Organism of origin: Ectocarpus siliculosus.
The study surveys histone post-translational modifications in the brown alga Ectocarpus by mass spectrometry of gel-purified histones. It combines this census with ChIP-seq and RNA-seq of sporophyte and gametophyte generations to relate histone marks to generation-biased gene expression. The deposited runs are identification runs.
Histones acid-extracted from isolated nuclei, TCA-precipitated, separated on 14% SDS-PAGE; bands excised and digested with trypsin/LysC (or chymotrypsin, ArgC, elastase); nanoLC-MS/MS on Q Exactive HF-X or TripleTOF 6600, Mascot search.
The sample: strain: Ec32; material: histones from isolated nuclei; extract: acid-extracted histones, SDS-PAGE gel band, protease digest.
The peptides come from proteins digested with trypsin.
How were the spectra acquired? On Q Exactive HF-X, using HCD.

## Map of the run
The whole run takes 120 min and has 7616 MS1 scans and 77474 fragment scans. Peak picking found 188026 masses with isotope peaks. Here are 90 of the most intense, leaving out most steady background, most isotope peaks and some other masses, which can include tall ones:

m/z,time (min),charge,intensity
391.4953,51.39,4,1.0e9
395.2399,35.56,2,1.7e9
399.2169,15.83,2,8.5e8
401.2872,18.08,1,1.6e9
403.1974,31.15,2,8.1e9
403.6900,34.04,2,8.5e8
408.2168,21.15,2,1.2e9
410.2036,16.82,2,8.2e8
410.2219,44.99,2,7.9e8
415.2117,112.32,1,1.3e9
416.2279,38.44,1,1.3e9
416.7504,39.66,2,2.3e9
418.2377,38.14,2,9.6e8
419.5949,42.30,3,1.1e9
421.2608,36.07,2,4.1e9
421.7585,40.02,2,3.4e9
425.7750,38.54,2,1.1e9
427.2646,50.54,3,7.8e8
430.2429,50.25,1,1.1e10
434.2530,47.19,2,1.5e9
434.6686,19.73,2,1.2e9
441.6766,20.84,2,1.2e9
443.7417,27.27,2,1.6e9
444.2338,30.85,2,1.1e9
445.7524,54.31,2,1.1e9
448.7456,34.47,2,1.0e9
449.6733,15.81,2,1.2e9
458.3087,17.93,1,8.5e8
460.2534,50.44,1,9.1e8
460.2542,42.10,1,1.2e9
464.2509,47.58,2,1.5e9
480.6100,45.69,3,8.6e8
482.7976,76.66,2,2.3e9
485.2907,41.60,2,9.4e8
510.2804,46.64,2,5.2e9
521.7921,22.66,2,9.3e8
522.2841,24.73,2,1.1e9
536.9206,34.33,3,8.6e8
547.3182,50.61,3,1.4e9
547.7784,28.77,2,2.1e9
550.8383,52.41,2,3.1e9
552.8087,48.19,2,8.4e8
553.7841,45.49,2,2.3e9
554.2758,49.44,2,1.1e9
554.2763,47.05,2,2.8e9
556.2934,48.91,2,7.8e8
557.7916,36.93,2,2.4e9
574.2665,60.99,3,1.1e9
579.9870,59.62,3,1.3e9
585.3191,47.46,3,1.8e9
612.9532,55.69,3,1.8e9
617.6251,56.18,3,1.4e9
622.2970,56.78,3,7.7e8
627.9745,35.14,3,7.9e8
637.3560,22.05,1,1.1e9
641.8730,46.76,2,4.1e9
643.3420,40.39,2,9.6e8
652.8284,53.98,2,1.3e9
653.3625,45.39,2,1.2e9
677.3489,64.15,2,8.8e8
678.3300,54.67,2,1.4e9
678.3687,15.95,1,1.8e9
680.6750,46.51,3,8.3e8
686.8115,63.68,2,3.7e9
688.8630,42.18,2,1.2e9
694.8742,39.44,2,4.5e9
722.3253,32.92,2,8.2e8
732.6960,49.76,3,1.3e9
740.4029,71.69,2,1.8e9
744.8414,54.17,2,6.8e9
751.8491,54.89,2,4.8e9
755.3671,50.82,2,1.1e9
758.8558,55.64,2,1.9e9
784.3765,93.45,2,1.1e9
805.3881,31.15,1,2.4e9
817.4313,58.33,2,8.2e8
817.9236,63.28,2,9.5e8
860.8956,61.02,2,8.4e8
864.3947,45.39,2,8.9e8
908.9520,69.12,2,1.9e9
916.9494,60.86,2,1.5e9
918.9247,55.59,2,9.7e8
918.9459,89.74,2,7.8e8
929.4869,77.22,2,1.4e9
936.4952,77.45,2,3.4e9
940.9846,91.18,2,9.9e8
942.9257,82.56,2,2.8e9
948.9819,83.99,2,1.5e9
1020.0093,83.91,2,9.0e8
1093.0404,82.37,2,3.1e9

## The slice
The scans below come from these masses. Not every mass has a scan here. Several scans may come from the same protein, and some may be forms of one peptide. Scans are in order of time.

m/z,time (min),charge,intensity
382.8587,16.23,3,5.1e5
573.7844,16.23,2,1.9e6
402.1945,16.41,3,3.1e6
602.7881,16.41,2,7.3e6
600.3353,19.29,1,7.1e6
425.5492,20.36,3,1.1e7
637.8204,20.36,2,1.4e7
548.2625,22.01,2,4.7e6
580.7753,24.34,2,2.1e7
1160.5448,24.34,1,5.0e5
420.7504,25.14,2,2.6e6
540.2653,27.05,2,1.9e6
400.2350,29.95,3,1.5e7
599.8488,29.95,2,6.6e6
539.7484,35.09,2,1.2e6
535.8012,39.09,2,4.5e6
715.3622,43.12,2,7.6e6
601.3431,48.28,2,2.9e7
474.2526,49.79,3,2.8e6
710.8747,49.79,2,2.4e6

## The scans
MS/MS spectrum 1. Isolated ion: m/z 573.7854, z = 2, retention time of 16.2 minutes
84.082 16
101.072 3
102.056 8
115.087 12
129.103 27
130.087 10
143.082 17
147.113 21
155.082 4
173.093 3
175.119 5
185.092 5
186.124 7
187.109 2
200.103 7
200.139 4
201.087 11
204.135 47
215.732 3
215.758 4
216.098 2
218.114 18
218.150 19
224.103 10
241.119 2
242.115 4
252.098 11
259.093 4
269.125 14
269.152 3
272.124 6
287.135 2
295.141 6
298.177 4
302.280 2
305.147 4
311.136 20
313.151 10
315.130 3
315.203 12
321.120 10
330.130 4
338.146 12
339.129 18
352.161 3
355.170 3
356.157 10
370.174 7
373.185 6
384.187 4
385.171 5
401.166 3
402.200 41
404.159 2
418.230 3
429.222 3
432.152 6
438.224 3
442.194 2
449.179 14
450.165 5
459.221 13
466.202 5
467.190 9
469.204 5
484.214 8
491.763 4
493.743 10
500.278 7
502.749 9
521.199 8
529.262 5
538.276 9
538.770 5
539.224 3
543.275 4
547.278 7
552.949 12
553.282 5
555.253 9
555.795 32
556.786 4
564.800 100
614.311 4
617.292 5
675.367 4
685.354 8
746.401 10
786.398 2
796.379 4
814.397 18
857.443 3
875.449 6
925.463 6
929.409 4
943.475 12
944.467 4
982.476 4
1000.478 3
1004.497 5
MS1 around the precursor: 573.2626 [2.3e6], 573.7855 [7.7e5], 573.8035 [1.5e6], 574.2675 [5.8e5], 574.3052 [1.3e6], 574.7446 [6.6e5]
What each peak is: [(147.113, "y1 +K"), (218.150, "y2 +A"), (418.230, "y4 +AE"), (547.278, "y5 +E"), (675.367, "y6 +K"), (746.401, "y7 +A"), (875.449, "y8 +E"), (438.224, "y8²⁺"), (1004.497, "y9 +E"), (502.749, "y9²⁺"), (538.276, "y10²⁺ +A"), (143.082, "b2 +AA"), (272.124, "b3 +E"), (401.166, "b4 +E"), (929.409, "b9"), (1000.478, "b10 +A"), (129.103, "y1-H2O"), (130.087, "y1-NH3"), (200.139, "y2-H2O"), (529.262, "y5-H2O"), (857.443, "y8-H2O"), (429.222, "y8-H2O²⁺"), (493.743, "y9-H2O²⁺"), (115.087, "a2"), (84.082, "immonium K-NH3"), (102.056, "immonium E")]
Shortlist:
#1 AAEEAKEAEAK (99%)

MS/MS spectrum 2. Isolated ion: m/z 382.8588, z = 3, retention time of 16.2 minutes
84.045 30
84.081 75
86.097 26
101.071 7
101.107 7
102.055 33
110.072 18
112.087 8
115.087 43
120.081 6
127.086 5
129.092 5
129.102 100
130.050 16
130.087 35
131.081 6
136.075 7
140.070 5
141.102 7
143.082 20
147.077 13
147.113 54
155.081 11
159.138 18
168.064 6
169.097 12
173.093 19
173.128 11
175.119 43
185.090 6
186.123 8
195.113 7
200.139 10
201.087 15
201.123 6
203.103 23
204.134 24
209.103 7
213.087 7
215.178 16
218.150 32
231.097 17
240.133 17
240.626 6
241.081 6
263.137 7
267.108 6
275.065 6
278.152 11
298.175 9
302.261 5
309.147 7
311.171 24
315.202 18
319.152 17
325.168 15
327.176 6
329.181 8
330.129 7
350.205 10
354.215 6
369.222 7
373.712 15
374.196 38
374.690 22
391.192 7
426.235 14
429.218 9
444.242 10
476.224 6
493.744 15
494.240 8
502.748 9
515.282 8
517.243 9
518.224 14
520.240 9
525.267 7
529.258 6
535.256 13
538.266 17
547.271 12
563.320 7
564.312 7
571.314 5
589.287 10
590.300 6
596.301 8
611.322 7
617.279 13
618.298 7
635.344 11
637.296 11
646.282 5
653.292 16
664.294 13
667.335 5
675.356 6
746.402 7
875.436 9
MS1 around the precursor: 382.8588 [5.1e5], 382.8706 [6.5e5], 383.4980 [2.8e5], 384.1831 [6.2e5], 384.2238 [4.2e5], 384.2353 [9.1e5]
Same neutral mass as scan 1, at another charge and at about the same time. The peaks in common include scan 1's b2, y1, y2, y5, y7, y9²⁺ and y10²⁺.
What each peak is: [(147.113, "y1 +K"), (218.150, "y2 +A"), (547.271, "y5 +EAE"), (746.402, "y7 +AK"), (502.748, "y9²⁺ +EE"), (538.266, "y10²⁺ +A"), (143.082, "b2 +AA"), (129.102, "y1-H2O"), (130.087, "y1-NH3"), (200.139, "y2-H2O"), (201.123, "y2-NH3"), (329.181, "y3-H2O"), (529.258, "y5-H2O"), (429.218, "y8-H2O²⁺"), (493.744, "y9-H2O²⁺"), (494.240, "y9-NH3²⁺"), (115.087, "a2"), (330.129, "internal AEE"), (84.045, "immonium E-H2O"), (84.081, "immonium K-NH3"), (101.107, "immonium K"), (102.055, "immonium E")]
Shortlist:
#1 AAEEAKEAEAK (85%)
#2 AAEEKAAEEAK (10%)
The fragments do not clearly separate these candidates.

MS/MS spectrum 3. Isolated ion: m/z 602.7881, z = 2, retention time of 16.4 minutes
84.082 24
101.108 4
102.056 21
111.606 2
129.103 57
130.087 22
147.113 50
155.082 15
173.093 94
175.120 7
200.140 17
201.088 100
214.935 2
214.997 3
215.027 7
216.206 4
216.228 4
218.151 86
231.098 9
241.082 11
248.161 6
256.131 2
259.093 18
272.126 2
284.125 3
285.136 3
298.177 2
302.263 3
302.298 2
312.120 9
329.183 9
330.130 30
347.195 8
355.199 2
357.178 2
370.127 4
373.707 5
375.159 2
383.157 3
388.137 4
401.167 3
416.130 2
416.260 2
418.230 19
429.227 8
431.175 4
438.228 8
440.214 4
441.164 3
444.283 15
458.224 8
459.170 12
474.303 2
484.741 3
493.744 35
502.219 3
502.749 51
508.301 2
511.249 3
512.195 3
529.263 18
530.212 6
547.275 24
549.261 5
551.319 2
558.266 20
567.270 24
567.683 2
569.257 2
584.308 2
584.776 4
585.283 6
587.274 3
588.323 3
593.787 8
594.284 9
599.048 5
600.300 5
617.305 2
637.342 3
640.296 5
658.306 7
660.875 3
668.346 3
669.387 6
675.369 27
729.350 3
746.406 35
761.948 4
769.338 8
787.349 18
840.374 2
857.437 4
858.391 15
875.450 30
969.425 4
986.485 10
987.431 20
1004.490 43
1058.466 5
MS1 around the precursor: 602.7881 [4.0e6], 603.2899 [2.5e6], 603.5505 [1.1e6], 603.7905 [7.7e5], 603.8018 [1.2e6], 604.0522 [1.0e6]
What each peak is: [(147.113, "y1 +K"), (218.151, "y2 +A"), (347.195, "y3 +E"), (418.230, "y4 +A"), (547.275, "y5 +E"), (675.369, "y6 +K"), (746.406, "y7 +A"), (373.707, "y7²⁺"), (875.450, "y8 +E"), (438.228, "y8²⁺"), (1004.490, "y9 +E"), (502.749, "y9²⁺"), (567.270, "y10²⁺ +E"), (201.088, "b2 +AE"), (330.130, "b3 +E"), (459.170, "b4 +E"), (530.212, "b5 +A"), (658.306, "b6 +K"), (787.349, "b7 +E"), (858.391, "b8 +A"), (987.431, "b9 +E"), (1058.466, "b10 +A"), (129.103, "y1-H2O"), (130.087, "y1-NH3"), (200.140, "y2-H2O"), (329.183, "y3-H2O"), (529.263, "y5-H2O"), (857.437, "y8-H2O"), (429.227, "y8-H2O²⁺"), (986.485, "y9-H2O"), (493.744, "y9-H2O²⁺"), (558.266, "y10-H2O²⁺"), (312.120, "b3-H2O"), (441.164, "b4-H2O"), (512.195, "b5-H2O"), (640.296, "b6-H2O"), (769.338, "b7-H2O"), (840.374, "b8-H2O"), (969.425, "b9-H2O"), (173.093, "a2"), (431.175, "a4"), (502.219, "a5"), (593.787, "prec-H2O²⁺"), (231.098, "internal EE-CO"), (241.082, "internal EE-H2O"), (259.093, "internal EE"), (272.126, "internal AEA"), (370.127, "internal EEE-H2O"), (388.137, "internal EEE"), (401.167, "internal EAEA"), (458.224, "internal EEAK"), (84.082, "immonium K-NH3"), (101.108, "immonium K"), (102.056, "immonium E"), (594.284, "prec-H2O²⁺ iso1")]
Shortlist:
#1 AEEEAKEAEAK (99%)

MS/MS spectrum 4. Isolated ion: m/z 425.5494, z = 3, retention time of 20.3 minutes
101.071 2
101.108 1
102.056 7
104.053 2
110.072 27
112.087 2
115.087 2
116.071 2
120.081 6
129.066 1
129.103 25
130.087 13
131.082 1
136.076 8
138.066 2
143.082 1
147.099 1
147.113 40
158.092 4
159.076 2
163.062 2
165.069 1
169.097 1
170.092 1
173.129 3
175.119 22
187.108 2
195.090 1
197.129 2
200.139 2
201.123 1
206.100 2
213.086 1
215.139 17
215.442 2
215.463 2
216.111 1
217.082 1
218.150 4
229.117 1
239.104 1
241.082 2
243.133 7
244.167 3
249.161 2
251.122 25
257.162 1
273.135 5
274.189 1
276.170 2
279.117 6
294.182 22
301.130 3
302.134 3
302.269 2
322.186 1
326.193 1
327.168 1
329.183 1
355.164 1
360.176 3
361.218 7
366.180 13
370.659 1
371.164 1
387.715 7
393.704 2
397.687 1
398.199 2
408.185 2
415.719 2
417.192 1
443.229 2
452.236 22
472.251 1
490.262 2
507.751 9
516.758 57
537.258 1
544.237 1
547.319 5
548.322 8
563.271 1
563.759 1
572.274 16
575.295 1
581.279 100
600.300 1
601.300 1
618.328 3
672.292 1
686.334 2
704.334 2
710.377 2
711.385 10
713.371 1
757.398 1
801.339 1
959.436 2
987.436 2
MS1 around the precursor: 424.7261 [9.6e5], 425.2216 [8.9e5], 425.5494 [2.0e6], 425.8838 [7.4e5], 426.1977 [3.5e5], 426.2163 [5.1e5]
What each peak is: [(175.119, "y1 +R"), (274.189, "y2 +V"), (361.218, "y3 +S"), (490.262, "y4 +E"), (387.715, "y6²⁺ +RQ"), (452.236, "y7²⁺ +E"), (516.758, "y8²⁺ +E"), (581.279, "y9²⁺ +E"), (243.133, "b2 +IE"), (158.092, "y1-NH3"), (257.162, "y2-NH3"), (472.251, "y4-H2O"), (601.300, "y5-NH3"), (757.398, "y6-NH3"), (443.229, "y7-H2O²⁺"), (507.751, "y8-H2O²⁺"), (572.274, "y9-H2O²⁺"), (215.139, "a2"), (169.097, "internal SV-H2O"), (187.108, "internal SV"), (217.082, "internal ES"), (544.237, "internal EEER"), (101.071, "immonium Q"), (102.056, "immonium E"), (112.087, "immonium R-NH3")]
Shortlist:
#1 IEEERQESVR (99%)

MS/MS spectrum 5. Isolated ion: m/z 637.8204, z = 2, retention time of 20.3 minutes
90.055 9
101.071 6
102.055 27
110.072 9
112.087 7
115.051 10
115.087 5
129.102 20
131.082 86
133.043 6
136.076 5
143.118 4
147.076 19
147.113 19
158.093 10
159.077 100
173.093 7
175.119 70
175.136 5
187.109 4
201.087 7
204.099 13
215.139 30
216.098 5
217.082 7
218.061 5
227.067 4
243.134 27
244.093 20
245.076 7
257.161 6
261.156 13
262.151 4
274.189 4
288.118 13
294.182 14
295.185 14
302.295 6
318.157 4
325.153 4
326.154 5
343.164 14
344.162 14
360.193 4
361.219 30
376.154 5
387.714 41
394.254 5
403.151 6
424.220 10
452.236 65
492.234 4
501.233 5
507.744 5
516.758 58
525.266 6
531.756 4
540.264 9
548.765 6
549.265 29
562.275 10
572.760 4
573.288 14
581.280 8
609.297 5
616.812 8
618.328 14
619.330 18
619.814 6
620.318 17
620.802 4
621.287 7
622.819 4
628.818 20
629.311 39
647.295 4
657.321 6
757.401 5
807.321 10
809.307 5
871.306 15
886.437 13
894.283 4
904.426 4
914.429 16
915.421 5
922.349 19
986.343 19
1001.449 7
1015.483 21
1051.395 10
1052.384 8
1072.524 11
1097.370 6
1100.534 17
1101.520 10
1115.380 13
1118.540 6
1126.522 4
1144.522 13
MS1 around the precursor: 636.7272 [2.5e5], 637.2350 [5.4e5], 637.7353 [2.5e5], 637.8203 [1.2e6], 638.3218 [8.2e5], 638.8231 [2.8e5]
Same neutral mass as scan 4, at another charge and at about the same time. Recurring here: that scan's b2, y1, y2, y3, y6²⁺, y7²⁺, y8²⁺ and y9²⁺.
What each peak is: [(175.119, "y1 +R"), (274.189, "y2 +V"), (361.219, "y3 +S"), (618.328, "y5 +QE"), (387.714, "y6²⁺ +R"), (452.236, "y7²⁺ +E"), (516.758, "y8²⁺ +E"), (581.280, "y9²⁺ +E"), (243.134, "b2 +IE"), (657.321, "b5 +EER"), (914.429, "b7 +QE"), (1001.449, "b8 +S"), (501.233, "b8²⁺"), (1100.534, "b9 +V"), (158.093, "y1-NH3"), (257.161, "y2-NH3"), (757.401, "y6-NH3"), (886.437, "y7-NH3"), (1015.483, "y8-NH3"), (507.744, "y8-H2O²⁺"), (1144.522, "y9-NH3"), (572.760, "y9-NH3²⁺"), (492.234, "b8-H2O²⁺"), (215.139, "a2"), (1072.524, "a9"), (628.818, "prec-H2O²⁺"), (629.311, "prec-NH3²⁺"), (101.071, "immonium Q"), (102.055, "immonium E"), (112.087, "immonium R-NH3")]
Shortlist:
#1 IEEERQESVR (99%)

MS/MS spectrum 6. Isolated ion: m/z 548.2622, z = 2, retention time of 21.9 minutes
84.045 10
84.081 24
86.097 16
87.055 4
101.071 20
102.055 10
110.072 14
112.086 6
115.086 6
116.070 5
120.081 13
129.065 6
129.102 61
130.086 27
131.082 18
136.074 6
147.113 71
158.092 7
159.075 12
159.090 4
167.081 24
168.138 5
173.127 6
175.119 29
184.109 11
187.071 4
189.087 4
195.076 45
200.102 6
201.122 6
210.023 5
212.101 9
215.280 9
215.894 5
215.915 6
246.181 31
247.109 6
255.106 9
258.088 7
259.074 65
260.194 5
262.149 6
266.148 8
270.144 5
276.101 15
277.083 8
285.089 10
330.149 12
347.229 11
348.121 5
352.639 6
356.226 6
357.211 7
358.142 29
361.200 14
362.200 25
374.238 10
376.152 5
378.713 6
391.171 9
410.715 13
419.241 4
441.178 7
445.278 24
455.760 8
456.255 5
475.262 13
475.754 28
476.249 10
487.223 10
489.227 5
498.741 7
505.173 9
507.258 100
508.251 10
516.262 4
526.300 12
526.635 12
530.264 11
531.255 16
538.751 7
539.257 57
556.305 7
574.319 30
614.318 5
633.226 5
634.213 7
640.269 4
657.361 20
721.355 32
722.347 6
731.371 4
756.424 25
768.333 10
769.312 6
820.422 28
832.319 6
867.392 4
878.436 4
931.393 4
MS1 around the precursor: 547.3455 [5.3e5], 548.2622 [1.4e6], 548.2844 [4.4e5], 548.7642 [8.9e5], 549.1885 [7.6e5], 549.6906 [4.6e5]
What each peak is: [(147.113, "y1 +K"), (246.181, "y2 +V"), (374.238, "y3 +Q"), (445.278, "y4 +A"), (574.319, "y5 +E"), (721.355, "y6 +M(ox)"), (820.422, "y7 +V"), (410.715, "y7²⁺"), (276.101, "b2 +QM(ox)"), (129.102, "y1-H2O"), (130.086, "y1-NH3"), (356.226, "y3-H2O"), (357.211, "y3-NH3"), (556.305, "y5-H2O"), (657.361, "y6-CH4SO"), (756.424, "y7-CH4SO"), (378.713, "y7-CH4SO²⁺"), (212.101, "b2-CH4SO"), (258.088, "b2-H2O"), (259.074, "b2-NH3"), (358.142, "b3-NH3"), (505.173, "b4-NH3"), (931.393, "b8-H2O"), (101.071, "a1"), (516.262, "prec-CH4SO²⁺"), (539.257, "prec-H2O²⁺"), (348.121, "internal M(ox)EA"), (376.152, "internal VM(ox)E"), (84.045, "immonium E-H2O"), (84.081, "immonium K-NH3"), (102.055, "immonium E")]
Shortlist:
#1 QM(ox)VM(ox)EAQVK (99%)

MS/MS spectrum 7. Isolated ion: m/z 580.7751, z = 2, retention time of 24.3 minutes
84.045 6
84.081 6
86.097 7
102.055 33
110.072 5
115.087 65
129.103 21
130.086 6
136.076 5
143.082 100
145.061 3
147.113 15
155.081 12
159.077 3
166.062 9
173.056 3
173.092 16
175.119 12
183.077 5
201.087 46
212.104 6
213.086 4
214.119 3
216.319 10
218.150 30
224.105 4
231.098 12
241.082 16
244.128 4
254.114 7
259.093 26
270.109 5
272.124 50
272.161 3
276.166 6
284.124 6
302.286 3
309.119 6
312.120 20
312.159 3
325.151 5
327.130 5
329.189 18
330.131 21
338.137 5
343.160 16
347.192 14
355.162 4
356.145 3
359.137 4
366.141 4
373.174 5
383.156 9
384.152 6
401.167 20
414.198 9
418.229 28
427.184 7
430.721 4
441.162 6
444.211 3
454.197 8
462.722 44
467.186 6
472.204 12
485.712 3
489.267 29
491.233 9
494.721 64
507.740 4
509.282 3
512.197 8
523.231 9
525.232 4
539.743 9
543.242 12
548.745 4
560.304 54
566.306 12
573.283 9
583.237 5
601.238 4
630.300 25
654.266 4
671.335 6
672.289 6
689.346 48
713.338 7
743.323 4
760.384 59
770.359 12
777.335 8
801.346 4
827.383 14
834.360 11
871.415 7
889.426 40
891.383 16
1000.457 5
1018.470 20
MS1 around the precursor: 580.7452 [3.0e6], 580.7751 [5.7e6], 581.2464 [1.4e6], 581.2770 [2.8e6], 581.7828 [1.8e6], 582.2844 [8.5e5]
What each peak is: [(147.113, "y1 +K"), (218.150, "y2 +A"), (347.192, "y3 +E"), (418.229, "y4 +A"), (489.267, "y5 +A"), (560.304, "y6 +A"), (689.346, "y7 +E"), (760.384, "y8 +A"), (889.426, "y9 +E"), (1018.470, "y10 +E"), (143.082, "b2 +AA"), (272.124, "b3 +E"), (401.167, "b4 +E"), (472.204, "b5 +A"), (672.289, "b7 +EA"), (743.323, "b8 +A"), (129.103, "y1-H2O"), (130.086, "y1-NH3"), (671.335, "y7-H2O"), (871.415, "y9-H2O"), (1000.457, "y10-H2O"), (254.114, "b3-H2O"), (383.156, "b4-H2O"), (454.197, "b5-H2O"), (583.237, "b6-H2O"), (115.087, "a2"), (244.128, "a3"), (373.174, "a4"), (444.211, "a5"), (173.092, "internal AE-CO"), (183.077, "internal AE-H2O"), (201.087, "internal AE"), (214.119, "internal AAA"), (231.098, "internal EE-CO"), (241.082, "internal EE-H2O"), (259.093, "internal EE"), (312.120, "internal AEE-H2O"), (330.131, "internal AEE"), (343.160, "internal AEAA"), (84.045, "immonium E-H2O"), (84.081, "immonium K-NH3"), (102.055, "immonium E")]
Shortlist:
#1 AAEEAEAAAEAK (99%)
Likely interfering peptide: DGPGGM(ox)GPM(ox)GPR [z=2] - b2 173.056, y1 175.119, b3 270.109, b4 327.130, b5 384.152, y5 573.283, y6 630.300, y7 777.335, y8 834.360, y9 891.383

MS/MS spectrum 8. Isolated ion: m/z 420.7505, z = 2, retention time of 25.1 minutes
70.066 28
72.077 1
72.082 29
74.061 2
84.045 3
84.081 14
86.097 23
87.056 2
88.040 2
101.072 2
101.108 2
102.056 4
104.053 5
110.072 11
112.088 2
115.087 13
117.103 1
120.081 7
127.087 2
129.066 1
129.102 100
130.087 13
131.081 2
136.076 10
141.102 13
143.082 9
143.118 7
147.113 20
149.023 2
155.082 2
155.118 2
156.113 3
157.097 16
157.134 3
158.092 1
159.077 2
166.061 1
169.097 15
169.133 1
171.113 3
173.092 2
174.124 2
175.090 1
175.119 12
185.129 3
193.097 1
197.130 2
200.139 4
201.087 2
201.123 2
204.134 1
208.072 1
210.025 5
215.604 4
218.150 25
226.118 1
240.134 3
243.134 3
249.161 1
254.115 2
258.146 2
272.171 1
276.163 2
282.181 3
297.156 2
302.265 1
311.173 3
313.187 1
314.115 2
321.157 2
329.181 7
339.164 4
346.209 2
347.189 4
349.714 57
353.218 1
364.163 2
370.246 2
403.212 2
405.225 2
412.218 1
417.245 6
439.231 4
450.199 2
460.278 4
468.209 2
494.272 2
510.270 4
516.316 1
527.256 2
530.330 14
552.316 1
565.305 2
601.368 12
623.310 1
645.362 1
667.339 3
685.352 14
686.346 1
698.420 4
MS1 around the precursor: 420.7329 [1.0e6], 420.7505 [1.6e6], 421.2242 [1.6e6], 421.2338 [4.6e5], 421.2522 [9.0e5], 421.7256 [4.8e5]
What each peak is: [(147.113, "y1 +K"), (218.150, "y2 +A"), (346.209, "y3 +Q"), (417.245, "y4 +A"), (530.330, "y5 +L"), (601.368, "y6 +A"), (698.420, "y7 +P"), (349.714, "y7²⁺"), (143.082, "b2 +AA"), (240.134, "b3 +P"), (311.173, "b4 +A"), (129.102, "y1-H2O"), (130.087, "y1-NH3"), (200.139, "y2-H2O"), (201.123, "y2-NH3"), (329.181, "y3-NH3"), (115.087, "a2"), (282.181, "internal PAL"), (313.187, "internal LAQ"), (353.218, "internal APAL"), (552.316, "internal PALAQA"), (70.066, "immonium P"), (84.045, "immonium Q-NH3"), (84.081, "immonium K-NH3"), (86.097, "immonium L/I"), (101.072, "immonium Q"), (101.108, "immonium K")]
Shortlist:
#1 AAPALAQAK (99%)

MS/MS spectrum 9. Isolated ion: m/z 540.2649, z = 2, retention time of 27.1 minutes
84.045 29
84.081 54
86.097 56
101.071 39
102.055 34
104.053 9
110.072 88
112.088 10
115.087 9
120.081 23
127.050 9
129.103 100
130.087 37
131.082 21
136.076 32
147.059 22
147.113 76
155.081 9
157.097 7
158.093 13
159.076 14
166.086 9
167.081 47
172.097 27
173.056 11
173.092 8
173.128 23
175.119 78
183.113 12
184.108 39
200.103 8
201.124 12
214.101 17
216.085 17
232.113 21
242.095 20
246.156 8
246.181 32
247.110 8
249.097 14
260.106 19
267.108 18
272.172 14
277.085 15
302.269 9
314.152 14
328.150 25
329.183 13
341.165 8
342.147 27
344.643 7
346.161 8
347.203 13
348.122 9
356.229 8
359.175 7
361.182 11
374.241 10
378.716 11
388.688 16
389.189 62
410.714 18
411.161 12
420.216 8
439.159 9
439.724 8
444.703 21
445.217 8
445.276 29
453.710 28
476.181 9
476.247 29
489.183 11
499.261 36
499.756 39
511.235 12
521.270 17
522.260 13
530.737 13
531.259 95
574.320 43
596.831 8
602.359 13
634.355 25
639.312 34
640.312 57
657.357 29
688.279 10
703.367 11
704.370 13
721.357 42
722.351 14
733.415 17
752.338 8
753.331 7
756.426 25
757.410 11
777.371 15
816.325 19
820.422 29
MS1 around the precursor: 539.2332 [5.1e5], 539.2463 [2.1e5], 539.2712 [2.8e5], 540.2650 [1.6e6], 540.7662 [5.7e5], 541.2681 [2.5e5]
Against scan 6, the neutral mass is about 15.99 Da lighter. The peaks in common include scan 6's y1, y2, y3, y4, y5, y6, y7 and y7²⁺. Shifted by that mass: scan 6's b2 to 260.106.
What each peak is: [(147.113, "y1 +K"), (246.181, "y2 +V"), (374.241, "y3 +Q"), (445.276, "y4 +A"), (574.320, "y5 +E"), (721.357, "y6 +M(ox)"), (361.182, "y6²⁺"), (820.422, "y7 +V"), (410.714, "y7²⁺"), (260.106, "b2 +QM"), (359.175, "b3 +V"), (129.103, "y1-H2O"), (130.087, "y1-NH3"), (356.229, "y3-H2O"), (657.357, "y6-CH4SO"), (329.183, "y6-CH4SO²⁺"), (756.426, "y7-CH4SO"), (378.716, "y7-CH4SO²⁺"), (242.095, "b2-H2O"), (341.165, "b3-H2O"), (342.147, "b3-NH3"), (489.183, "b4-NH3"), (688.279, "b6-H2O"), (101.071, "a1"), (232.113, "a2"), (531.259, "prec-H2O²⁺"), (348.122, "internal M(ox)EA"), (476.181, "internal M(ox)EAQ"), (84.045, "immonium E-H2O"), (84.081, "immonium K-NH3"), (102.055, "immonium E"), (104.053, "immonium M")]
Shortlist:
#1 QMVM(ox)EAQVK (99%)

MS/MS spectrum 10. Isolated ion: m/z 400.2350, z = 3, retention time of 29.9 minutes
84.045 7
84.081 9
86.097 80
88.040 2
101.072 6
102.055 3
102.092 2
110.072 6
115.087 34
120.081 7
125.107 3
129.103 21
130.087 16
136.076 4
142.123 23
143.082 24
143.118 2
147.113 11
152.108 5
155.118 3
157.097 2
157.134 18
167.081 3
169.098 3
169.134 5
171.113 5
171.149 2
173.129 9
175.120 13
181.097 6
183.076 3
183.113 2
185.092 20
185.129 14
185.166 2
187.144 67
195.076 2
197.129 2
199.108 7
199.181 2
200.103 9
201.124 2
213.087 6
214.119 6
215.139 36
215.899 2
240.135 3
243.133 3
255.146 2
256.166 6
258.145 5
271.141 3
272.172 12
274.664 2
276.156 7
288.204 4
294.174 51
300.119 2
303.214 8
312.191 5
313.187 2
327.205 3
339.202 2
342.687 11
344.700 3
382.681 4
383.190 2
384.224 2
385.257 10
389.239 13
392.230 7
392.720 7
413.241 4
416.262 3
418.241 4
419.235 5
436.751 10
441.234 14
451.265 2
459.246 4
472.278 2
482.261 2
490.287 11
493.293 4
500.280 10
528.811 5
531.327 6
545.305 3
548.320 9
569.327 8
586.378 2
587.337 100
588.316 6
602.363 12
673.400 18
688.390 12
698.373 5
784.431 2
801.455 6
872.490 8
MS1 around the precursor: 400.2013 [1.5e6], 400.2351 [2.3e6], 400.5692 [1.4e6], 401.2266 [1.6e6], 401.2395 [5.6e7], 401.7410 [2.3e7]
What each peak is: [(147.113, "y1 +K"), (303.214, "y2 +R"), (418.241, "y3 +D"), (531.327, "y4 +I"), (602.363, "y5 +A"), (673.400, "y6 +A"), (801.455, "y7 +Q"), (872.490, "y8 +A"), (436.751, "y8²⁺"), (493.293, "y9²⁺ +L"), (528.811, "y10²⁺ +A"), (143.082, "b2 +AA"), (214.119, "b3 +A"), (327.205, "b4 +L"), (129.103, "y1-H2O"), (130.087, "y1-NH3"), (784.431, "y7-NH3"), (392.230, "y7-H2O²⁺"), (392.720, "y7-NH3²⁺"), (115.087, "a2"), (256.166, "internal AAL"), (271.141, "internal AQA"), (313.187, "internal LAQ"), (384.224, "internal ALAQ"), (84.045, "immonium Q-NH3"), (84.081, "immonium K-NH3"), (86.097, "immonium L/I"), (88.040, "immonium D"), (101.072, "immonium Q")]
Shortlist:
#1 AAALAQAAIDRK (99%)

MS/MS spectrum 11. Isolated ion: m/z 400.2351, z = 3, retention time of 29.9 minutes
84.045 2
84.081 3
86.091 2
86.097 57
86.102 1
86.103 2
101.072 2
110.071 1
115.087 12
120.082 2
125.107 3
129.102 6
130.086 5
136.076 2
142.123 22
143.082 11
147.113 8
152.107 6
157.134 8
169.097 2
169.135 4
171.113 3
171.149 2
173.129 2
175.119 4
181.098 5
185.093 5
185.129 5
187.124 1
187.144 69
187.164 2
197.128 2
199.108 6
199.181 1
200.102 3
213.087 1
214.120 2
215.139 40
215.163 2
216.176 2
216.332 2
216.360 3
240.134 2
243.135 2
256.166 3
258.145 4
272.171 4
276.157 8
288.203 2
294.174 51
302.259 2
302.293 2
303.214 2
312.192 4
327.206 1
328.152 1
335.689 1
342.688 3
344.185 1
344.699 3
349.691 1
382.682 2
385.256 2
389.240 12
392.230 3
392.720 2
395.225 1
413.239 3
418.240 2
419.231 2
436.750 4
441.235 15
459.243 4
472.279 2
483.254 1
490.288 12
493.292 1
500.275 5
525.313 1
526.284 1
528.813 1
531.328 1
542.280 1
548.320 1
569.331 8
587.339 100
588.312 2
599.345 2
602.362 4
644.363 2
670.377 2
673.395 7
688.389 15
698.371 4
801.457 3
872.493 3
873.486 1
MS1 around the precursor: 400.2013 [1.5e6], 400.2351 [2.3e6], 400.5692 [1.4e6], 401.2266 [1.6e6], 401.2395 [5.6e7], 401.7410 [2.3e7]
Same precursor as scan 10 and at about the same time. Recurring here: that scan's y4, y5, y6, y7, y8, y8²⁺, y9²⁺ and y10²⁺.
What each peak is: [(147.113, "y1 +K"), (303.214, "y2 +R"), (418.240, "y3 +D"), (531.328, "y4 +I"), (602.362, "y5 +A"), (673.395, "y6 +A"), (801.457, "y7 +Q"), (872.493, "y8 +A"), (436.750, "y8²⁺"), (493.292, "y9²⁺ +L"), (528.813, "y10²⁺ +A"), (143.082, "b2 +AA"), (214.120, "b3 +A"), (327.206, "b4 +L"), (129.102, "y1-H2O"), (130.086, "y1-NH3"), (392.230, "y7-H2O²⁺"), (392.720, "y7-NH3²⁺"), (115.087, "a2"), (256.166, "internal AAL"), (84.045, "immonium Q-NH3"), (84.081, "immonium K-NH3"), (86.097, "immonium L/I"), (101.072, "immonium Q")]
Shortlist:
#1 AAALAQAAIDRK (99%)

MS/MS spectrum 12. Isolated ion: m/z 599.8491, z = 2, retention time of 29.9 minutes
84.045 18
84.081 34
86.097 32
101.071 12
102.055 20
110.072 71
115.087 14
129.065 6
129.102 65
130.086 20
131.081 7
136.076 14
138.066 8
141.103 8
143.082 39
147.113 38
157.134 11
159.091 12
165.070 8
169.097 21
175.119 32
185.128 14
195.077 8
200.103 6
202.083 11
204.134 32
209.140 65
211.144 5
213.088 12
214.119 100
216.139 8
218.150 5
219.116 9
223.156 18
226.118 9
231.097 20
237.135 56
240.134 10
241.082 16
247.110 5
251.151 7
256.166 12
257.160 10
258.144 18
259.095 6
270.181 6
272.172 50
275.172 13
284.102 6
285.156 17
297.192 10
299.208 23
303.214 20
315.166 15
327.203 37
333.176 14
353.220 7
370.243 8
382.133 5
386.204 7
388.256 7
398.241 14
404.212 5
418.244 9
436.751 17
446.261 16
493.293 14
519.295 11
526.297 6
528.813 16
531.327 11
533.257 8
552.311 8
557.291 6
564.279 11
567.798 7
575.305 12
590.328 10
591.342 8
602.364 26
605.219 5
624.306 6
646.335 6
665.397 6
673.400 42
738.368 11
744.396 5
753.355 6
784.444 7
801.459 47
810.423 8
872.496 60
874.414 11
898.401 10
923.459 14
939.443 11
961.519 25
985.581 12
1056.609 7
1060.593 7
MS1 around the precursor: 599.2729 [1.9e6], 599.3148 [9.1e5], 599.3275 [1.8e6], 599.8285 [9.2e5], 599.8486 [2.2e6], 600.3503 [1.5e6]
Same neutral mass as scan 11, at another charge and at about the same time. Recurring here: scan 11's y4, y5, y6, y7, y8, y8²⁺, y9²⁺ and y10²⁺.
What each peak is: [(147.113, "y1 +K"), (303.214, "y2 +R"), (418.244, "y3 +D"), (531.327, "y4 +I"), (602.364, "y5 +A"), (673.400, "y6 +A"), (801.459, "y7 +Q"), (872.496, "y8 +A"), (436.751, "y8²⁺"), (985.581, "y9 +L"), (493.293, "y9²⁺"), (1056.609, "y10 +A"), (528.813, "y10²⁺"), (143.082, "b2 +AA"), (214.119, "b3 +A"), (327.203, "b4 +L"), (398.241, "b5 +A"), (526.297, "b6 +Q"), (129.102, "y1-H2O"), (130.086, "y1-NH3"), (115.087, "a2"), (299.208, "a4"), (370.243, "a5"), (591.342, "prec-NH3²⁺"), (256.166, "internal AAL"), (84.045, "immonium Q-NH3"), (84.081, "immonium K-NH3"), (86.097, "immonium L/I"), (101.071, "immonium Q")]
Shortlist:
#1 AAALAQAAIDRK (99%)
Likely interfering peptide: HVTTLIEEQK [z=2] - b2 237.135, y2 275.172, y3 404.212, y4 533.257, b5 552.311, b6 665.397, y8 961.519, y9 1060.593

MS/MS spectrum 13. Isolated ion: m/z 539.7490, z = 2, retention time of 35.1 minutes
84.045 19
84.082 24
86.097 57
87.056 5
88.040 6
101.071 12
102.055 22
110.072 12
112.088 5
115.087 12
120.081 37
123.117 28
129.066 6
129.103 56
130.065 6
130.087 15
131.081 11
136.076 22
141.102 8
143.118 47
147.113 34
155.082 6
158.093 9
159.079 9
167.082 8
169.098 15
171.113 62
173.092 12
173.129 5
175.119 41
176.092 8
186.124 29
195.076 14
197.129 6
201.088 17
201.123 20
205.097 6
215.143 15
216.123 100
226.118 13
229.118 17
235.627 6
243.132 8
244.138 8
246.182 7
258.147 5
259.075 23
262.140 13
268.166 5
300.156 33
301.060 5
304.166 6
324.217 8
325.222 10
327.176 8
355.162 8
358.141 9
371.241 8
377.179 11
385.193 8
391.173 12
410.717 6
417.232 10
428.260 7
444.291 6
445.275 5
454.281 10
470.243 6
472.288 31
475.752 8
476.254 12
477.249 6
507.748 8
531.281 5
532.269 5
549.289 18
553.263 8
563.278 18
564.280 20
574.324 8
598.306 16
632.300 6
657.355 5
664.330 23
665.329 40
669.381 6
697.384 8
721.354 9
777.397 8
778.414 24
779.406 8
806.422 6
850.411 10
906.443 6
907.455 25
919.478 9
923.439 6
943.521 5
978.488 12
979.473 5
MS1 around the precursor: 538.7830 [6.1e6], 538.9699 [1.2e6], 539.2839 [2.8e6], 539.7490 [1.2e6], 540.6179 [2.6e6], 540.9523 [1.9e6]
Compared with scan 9, the neutral mass is about 1.03 Da lighter. Recurring here: scan 9's y1, y2, y4, y5, y6 and y7²⁺. Moved by the same mass: scan 9's b2 to 259.075, b3 to 358.141.
What each peak is: [(147.113, "y1 +K"), (246.182, "y2 +V"), (445.275, "y4 +AQ"), (574.324, "y5 +E"), (721.354, "y6 +M(ox)"), (410.717, "y7²⁺ +V"), (259.075, "b2 +(pyro)-QM(ox)"), (358.141, "b3 +V"), (129.103, "y1-H2O"), (130.087, "y1-NH3"), (657.355, "y6-CH4SO"), (195.076, "b2-CH4SO"), (84.045, "a1"), (507.748, "prec-CH4SO²⁺"), (84.082, "immonium K-NH3"), (101.071, "immonium Q"), (102.055, "immonium E")]
Shortlist:
#1 (pyro)-QM(ox)VM(ox)EAQVK (90%)

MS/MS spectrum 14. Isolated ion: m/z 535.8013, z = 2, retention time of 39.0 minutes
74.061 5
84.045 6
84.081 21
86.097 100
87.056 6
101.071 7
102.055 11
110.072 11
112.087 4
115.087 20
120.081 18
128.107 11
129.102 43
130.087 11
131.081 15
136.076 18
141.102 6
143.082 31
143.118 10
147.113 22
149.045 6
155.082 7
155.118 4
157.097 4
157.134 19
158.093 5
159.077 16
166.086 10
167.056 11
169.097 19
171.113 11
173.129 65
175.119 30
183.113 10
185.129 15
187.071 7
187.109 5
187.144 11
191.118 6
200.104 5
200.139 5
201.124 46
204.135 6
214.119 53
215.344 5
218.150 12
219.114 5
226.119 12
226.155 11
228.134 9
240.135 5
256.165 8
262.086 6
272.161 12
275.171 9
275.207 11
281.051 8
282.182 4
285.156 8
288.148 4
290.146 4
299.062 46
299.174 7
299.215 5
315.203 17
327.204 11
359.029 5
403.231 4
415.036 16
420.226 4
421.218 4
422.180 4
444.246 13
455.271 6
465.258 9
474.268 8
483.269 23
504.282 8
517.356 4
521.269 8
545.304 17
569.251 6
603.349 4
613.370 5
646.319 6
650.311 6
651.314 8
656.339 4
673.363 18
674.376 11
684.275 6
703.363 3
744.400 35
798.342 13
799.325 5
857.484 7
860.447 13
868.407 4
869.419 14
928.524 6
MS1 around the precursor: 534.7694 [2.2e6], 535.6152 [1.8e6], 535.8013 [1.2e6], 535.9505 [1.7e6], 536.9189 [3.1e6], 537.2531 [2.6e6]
Compared with scan 10, the neutral mass is about 128.10 Da lighter. Shared peaks include that scan's b2, b3 and b4. Moved by the same mass: that scan's y2 to 175.119 (y1 here), y3 to 290.146 (y2 here), y4 to 403.231 (y3 here), y5 to 474.268 (y4 here), y6 to 545.304 (y5 here).
What each peak is: [(175.119, "y1 +R"), (290.146, "y2 +D"), (403.231, "y3 +I"), (474.268, "y4 +A"), (545.304, "y5 +A"), (673.363, "y6 +Q"), (744.400, "y7 +A"), (857.484, "y8 +L"), (928.524, "y9 +A"), (143.082, "b2 +AA"), (214.119, "b3 +A"), (327.204, "b4 +L"), (158.093, "y1-NH3"), (656.339, "y6-NH3"), (115.087, "a2"), (256.165, "internal AAL"), (84.045, "immonium Q-NH3"), (86.097, "immonium L/I"), (101.071, "immonium Q"), (112.087, "immonium R-NH3")]
Shortlist:
#1 AAALAQAAIDR (99%)

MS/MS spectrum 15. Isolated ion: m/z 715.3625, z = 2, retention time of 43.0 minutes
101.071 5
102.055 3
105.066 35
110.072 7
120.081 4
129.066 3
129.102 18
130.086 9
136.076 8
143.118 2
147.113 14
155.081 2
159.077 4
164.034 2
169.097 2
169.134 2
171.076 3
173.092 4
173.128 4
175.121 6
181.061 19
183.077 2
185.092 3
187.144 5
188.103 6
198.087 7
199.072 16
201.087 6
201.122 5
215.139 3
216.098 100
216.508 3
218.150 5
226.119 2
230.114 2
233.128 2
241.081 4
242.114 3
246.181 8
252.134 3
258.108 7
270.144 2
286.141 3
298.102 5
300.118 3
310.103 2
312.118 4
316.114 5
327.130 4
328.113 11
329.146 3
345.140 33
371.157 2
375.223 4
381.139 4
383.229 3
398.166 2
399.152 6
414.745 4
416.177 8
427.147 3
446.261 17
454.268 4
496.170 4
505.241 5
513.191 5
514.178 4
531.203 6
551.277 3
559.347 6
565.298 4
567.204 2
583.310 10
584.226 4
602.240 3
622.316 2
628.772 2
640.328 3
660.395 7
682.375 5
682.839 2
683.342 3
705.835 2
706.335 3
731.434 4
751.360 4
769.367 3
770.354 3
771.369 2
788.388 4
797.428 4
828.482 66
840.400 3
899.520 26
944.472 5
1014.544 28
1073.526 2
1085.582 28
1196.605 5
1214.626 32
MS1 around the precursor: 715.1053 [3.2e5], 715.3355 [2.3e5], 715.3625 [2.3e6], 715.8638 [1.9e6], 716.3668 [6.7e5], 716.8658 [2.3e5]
What each peak is: [(147.113, "y1 +K"), (246.181, "y2 +V"), (375.223, "y3 +E"), (446.261, "y4 +A"), (559.347, "y5 +I"), (660.395, "y6 +T"), (731.434, "y7 +A"), (828.482, "y8 +P"), (414.745, "y8²⁺"), (899.520, "y9 +A"), (1014.544, "y10 +D"), (1085.582, "y11 +A"), (1214.626, "y12 +E"), (216.098, "b2 +SQ"), (345.140, "b3 +E"), (416.177, "b4 +A"), (531.203, "b5 +D"), (602.240, "b6 +A"), (129.102, "y1-H2O"), (130.086, "y1-NH3"), (1196.605, "y12-H2O"), (198.087, "b2-H2O"), (199.072, "b2-NH3"), (327.130, "b3-H2O"), (328.113, "b3-NH3"), (398.166, "b4-H2O"), (399.152, "b4-NH3"), (513.191, "b5-H2O"), (514.178, "b5-NH3"), (584.226, "b6-H2O"), (188.103, "a2"), (155.081, "internal AT-H2O"), (169.097, "internal AP"), (173.092, "internal AT"), (183.077, "internal EA-H2O"), (187.144, "internal TI-CO"), (201.087, "internal EA"), (215.139, "internal TI"), (230.114, "internal QE-CO"), (252.134, "internal PAT-H2O"), (258.108, "internal QE"), (270.144, "internal PAT"), (298.102, "internal EAD-H2O"), (316.114, "internal EAD"), (329.146, "internal QEA"), (383.229, "internal PATI"), (454.268, "internal PATIA"), (583.310, "internal PATIAE"), (101.071, "immonium Q"), (102.055, "immonium E")]
Shortlist:
#1 SQEADAPATIAEVK (99%)

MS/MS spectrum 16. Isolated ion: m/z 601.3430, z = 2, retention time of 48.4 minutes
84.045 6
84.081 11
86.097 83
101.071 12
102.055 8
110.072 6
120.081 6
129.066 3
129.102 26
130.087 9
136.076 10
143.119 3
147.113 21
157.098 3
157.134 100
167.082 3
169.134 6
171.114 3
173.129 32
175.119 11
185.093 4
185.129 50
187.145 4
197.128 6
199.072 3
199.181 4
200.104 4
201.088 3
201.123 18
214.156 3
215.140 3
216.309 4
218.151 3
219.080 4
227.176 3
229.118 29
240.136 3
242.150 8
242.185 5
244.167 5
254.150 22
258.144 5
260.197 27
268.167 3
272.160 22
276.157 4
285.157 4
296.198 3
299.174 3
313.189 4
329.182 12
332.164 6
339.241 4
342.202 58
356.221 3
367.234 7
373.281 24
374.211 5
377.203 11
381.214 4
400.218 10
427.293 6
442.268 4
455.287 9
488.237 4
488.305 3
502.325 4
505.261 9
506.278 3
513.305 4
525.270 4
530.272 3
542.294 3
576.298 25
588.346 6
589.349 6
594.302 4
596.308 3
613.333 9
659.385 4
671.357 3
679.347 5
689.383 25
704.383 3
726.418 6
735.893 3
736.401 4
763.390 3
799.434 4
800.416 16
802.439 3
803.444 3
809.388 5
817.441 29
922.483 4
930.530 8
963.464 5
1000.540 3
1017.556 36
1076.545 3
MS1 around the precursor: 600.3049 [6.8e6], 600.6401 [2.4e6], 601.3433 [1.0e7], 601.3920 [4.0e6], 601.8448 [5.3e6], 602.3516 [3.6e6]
What each peak is: [(147.113, "y1 +K"), (276.157, "y2 +E"), (377.203, "y3 +T"), (505.261, "y4 +Q"), (576.298, "y5 +A"), (689.383, "y6 +I"), (817.441, "y7 +Q"), (930.530, "y8 +I"), (1017.556, "y9 +S"), (185.129, "b2 +AI"), (272.160, "b3 +S"), (513.305, "b5 +IQ"), (129.102, "y1-H2O"), (130.087, "y1-NH3"), (258.144, "y2-H2O"), (488.237, "y4-NH3"), (799.434, "y7-H2O"), (800.416, "y7-NH3"), (400.218, "y7-H2O²⁺"), (1000.540, "y9-NH3"), (254.150, "b3-H2O"), (367.234, "b4-H2O"), (157.134, "a2"), (244.167, "a3"), (173.129, "internal IS-CO"), (200.104, "internal AQ"), (201.123, "internal IS"), (214.156, "internal IQ-CO"), (242.150, "internal IQ"), (313.189, "internal QIA"), (329.182, "internal SIQ"), (442.268, "internal ISIQ"), (84.045, "immonium E-H2O"), (84.081, "immonium K-NH3"), (86.097, "immonium L/I"), (101.071, "immonium Q"), (102.055, "immonium E")]
Shortlist:
#1 AISIQIAQTEK (99%)

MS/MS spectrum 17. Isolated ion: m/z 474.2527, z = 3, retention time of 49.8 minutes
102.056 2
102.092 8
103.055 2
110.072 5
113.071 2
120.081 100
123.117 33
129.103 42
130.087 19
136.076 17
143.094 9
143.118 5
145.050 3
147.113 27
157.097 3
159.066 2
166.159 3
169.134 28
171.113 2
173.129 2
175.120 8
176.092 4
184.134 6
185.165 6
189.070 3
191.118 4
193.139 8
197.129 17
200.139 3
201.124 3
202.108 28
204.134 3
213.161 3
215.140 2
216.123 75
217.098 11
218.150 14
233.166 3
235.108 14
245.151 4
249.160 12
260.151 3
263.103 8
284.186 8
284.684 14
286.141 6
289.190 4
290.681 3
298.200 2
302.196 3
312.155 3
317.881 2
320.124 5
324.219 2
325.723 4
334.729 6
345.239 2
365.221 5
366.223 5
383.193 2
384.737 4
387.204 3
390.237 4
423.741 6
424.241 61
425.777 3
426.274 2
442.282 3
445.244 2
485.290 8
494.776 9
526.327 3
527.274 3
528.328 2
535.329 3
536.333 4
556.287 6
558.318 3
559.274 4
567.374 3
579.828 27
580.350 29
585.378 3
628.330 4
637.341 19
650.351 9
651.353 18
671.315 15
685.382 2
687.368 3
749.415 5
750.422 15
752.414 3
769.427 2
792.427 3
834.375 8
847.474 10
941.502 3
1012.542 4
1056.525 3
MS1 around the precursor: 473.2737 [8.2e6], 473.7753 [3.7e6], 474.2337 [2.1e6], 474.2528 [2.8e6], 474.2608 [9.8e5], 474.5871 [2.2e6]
What each peak is: [(147.113, "y1 +K"), (218.150, "y2 +A"), (289.190, "y3 +A"), (390.237, "y4 +T"), (445.244, "y8²⁺"), (494.776, "y9²⁺ +V"), (579.828, "y11²⁺ +GL"), (637.341, "y12²⁺ +D"), (263.103, "b2 +FD"), (320.124, "b3 +G"), (129.103, "y1-H2O"), (130.087, "y1-NH3"), (200.139, "y2-H2O"), (201.124, "y2-NH3"), (235.108, "a2"), (286.141, "internal DGL"), (102.056, "immonium E"), (120.081, "immonium F")]
Shortlist:
#1 FDGLVDRVETAAK (99%)

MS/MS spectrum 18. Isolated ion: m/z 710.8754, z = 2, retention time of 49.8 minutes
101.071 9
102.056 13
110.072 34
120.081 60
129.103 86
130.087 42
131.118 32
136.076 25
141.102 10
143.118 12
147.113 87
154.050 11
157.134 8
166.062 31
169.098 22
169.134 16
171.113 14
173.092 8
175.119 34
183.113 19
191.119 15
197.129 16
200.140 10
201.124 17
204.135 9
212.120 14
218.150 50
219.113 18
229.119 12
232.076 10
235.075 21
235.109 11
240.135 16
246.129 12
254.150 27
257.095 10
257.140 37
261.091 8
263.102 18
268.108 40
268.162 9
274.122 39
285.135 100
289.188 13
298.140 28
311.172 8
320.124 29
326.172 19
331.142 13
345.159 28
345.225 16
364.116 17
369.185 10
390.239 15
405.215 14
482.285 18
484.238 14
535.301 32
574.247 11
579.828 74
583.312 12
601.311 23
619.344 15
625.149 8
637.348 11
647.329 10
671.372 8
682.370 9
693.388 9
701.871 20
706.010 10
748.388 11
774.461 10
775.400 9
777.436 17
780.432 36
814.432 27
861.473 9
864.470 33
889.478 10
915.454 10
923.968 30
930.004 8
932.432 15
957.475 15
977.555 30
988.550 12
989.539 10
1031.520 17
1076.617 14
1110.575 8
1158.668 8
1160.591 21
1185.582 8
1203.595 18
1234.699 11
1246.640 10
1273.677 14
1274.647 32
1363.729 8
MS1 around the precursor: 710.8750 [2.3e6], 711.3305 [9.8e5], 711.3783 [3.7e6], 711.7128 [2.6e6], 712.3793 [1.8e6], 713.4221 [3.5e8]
Same neutral mass as scan 17, at another charge and at about the same time. The peaks in common include that scan's b2, b3, y1, y2, y3, y4, y11²⁺ and y12²⁺.
What each peak is: [(147.113, "y1 +K"), (218.150, "y2 +A"), (289.188, "y3 +A"), (390.239, "y4 +T"), (774.461, "y7 +RVE"), (889.478, "y8 +D"), (988.550, "y9 +V"), (1158.668, "y11 +GL"), (579.828, "y11²⁺"), (1273.677, "y12 +D"), (637.348, "y12²⁺"), (263.102, "b2 +FD"), (320.124, "b3 +G"), (1031.520, "b9"), (1203.595, "b11 +TA"), (1274.647, "b12 +A"), (129.103, "y1-H2O"), (130.087, "y1-NH3"), (200.140, "y2-H2O"), (201.124, "y2-NH3"), (601.311, "y6-NH3"), (1185.582, "b11-H2O"), (235.109, "a2"), (1246.640, "a12"), (701.871, "prec-H2O²⁺"), (102.056, "immonium E"), (120.081, "immonium F")]
Shortlist:
#1 FDGLVDRVETAAK (99%)
Likely interfering peptide: LC(cam)AVEPVESAVLSGGKPGPHK [z=3] - b2 274.122, b3 345.159, y5 535.301, y8 777.436, y9 864.470, y10 977.555, y13 1234.699

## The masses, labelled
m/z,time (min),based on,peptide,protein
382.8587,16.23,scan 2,AAEEAKEAEAK,TolA protein (D8LKJ5)
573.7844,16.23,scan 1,AAEEAKEAEAK,TolA protein (D8LKJ5)
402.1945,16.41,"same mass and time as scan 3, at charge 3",AEEEAKEAEAK,TolA protein (D8LKJ5)
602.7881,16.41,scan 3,AEEEAKEAEAK,TolA protein (D8LKJ5)
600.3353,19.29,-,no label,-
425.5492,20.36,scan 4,IEEERQESVR,TolA protein (D8LKJ5)
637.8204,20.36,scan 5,IEEERQESVR,TolA protein (D8LKJ5)
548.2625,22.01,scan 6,QM(ox)VM(ox)EAQVK,TolA protein (D8LKJ5)
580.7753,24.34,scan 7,AAEEAEAAAEAK,TolA protein (D8LKJ5)
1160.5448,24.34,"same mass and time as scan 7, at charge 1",AAEEAEAAAEAK,TolA protein (D8LKJ5)
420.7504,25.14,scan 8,AAPALAQAK,TolA protein (D8LKJ5)
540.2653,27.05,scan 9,QMVM(ox)EAQVK,TolA protein (D8LKJ5)
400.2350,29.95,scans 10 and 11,AAALAQAAIDRK,TolA protein (D8LKJ5)
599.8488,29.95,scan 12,AAALAQAAIDRK,TolA protein (D8LKJ5)
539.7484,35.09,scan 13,(pyro)-QM(ox)VM(ox)EAQVK,TolA protein (D8LKJ5)
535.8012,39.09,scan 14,AAALAQAAIDR,TolA protein (D8LKJ5)
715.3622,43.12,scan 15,SQEADAPATIAEVK,TolA protein (D8LKJ5)
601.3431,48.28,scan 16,AISIQIAQTEK,TolA protein (D8LKJ5)
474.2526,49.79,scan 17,FDGLVDRVETAAK,TolA protein (D8LKJ5)
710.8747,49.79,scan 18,FDGLVDRVETAAK,TolA protein (D8LKJ5)

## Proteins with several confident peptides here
- Scans 1, 2, 3, 4, 5, 6, 7, 8, 9, 10, 11, 12, 13, 14, 15, 16, 17 and 18: 11 peptides of TolA protein (Esi_0030_0106, D8LKJ5). These scans cover residues 61-73, 84-97, 187-198, 213-231, 364-386, 397-407, 429-439 and 642-650 of its 723 residues.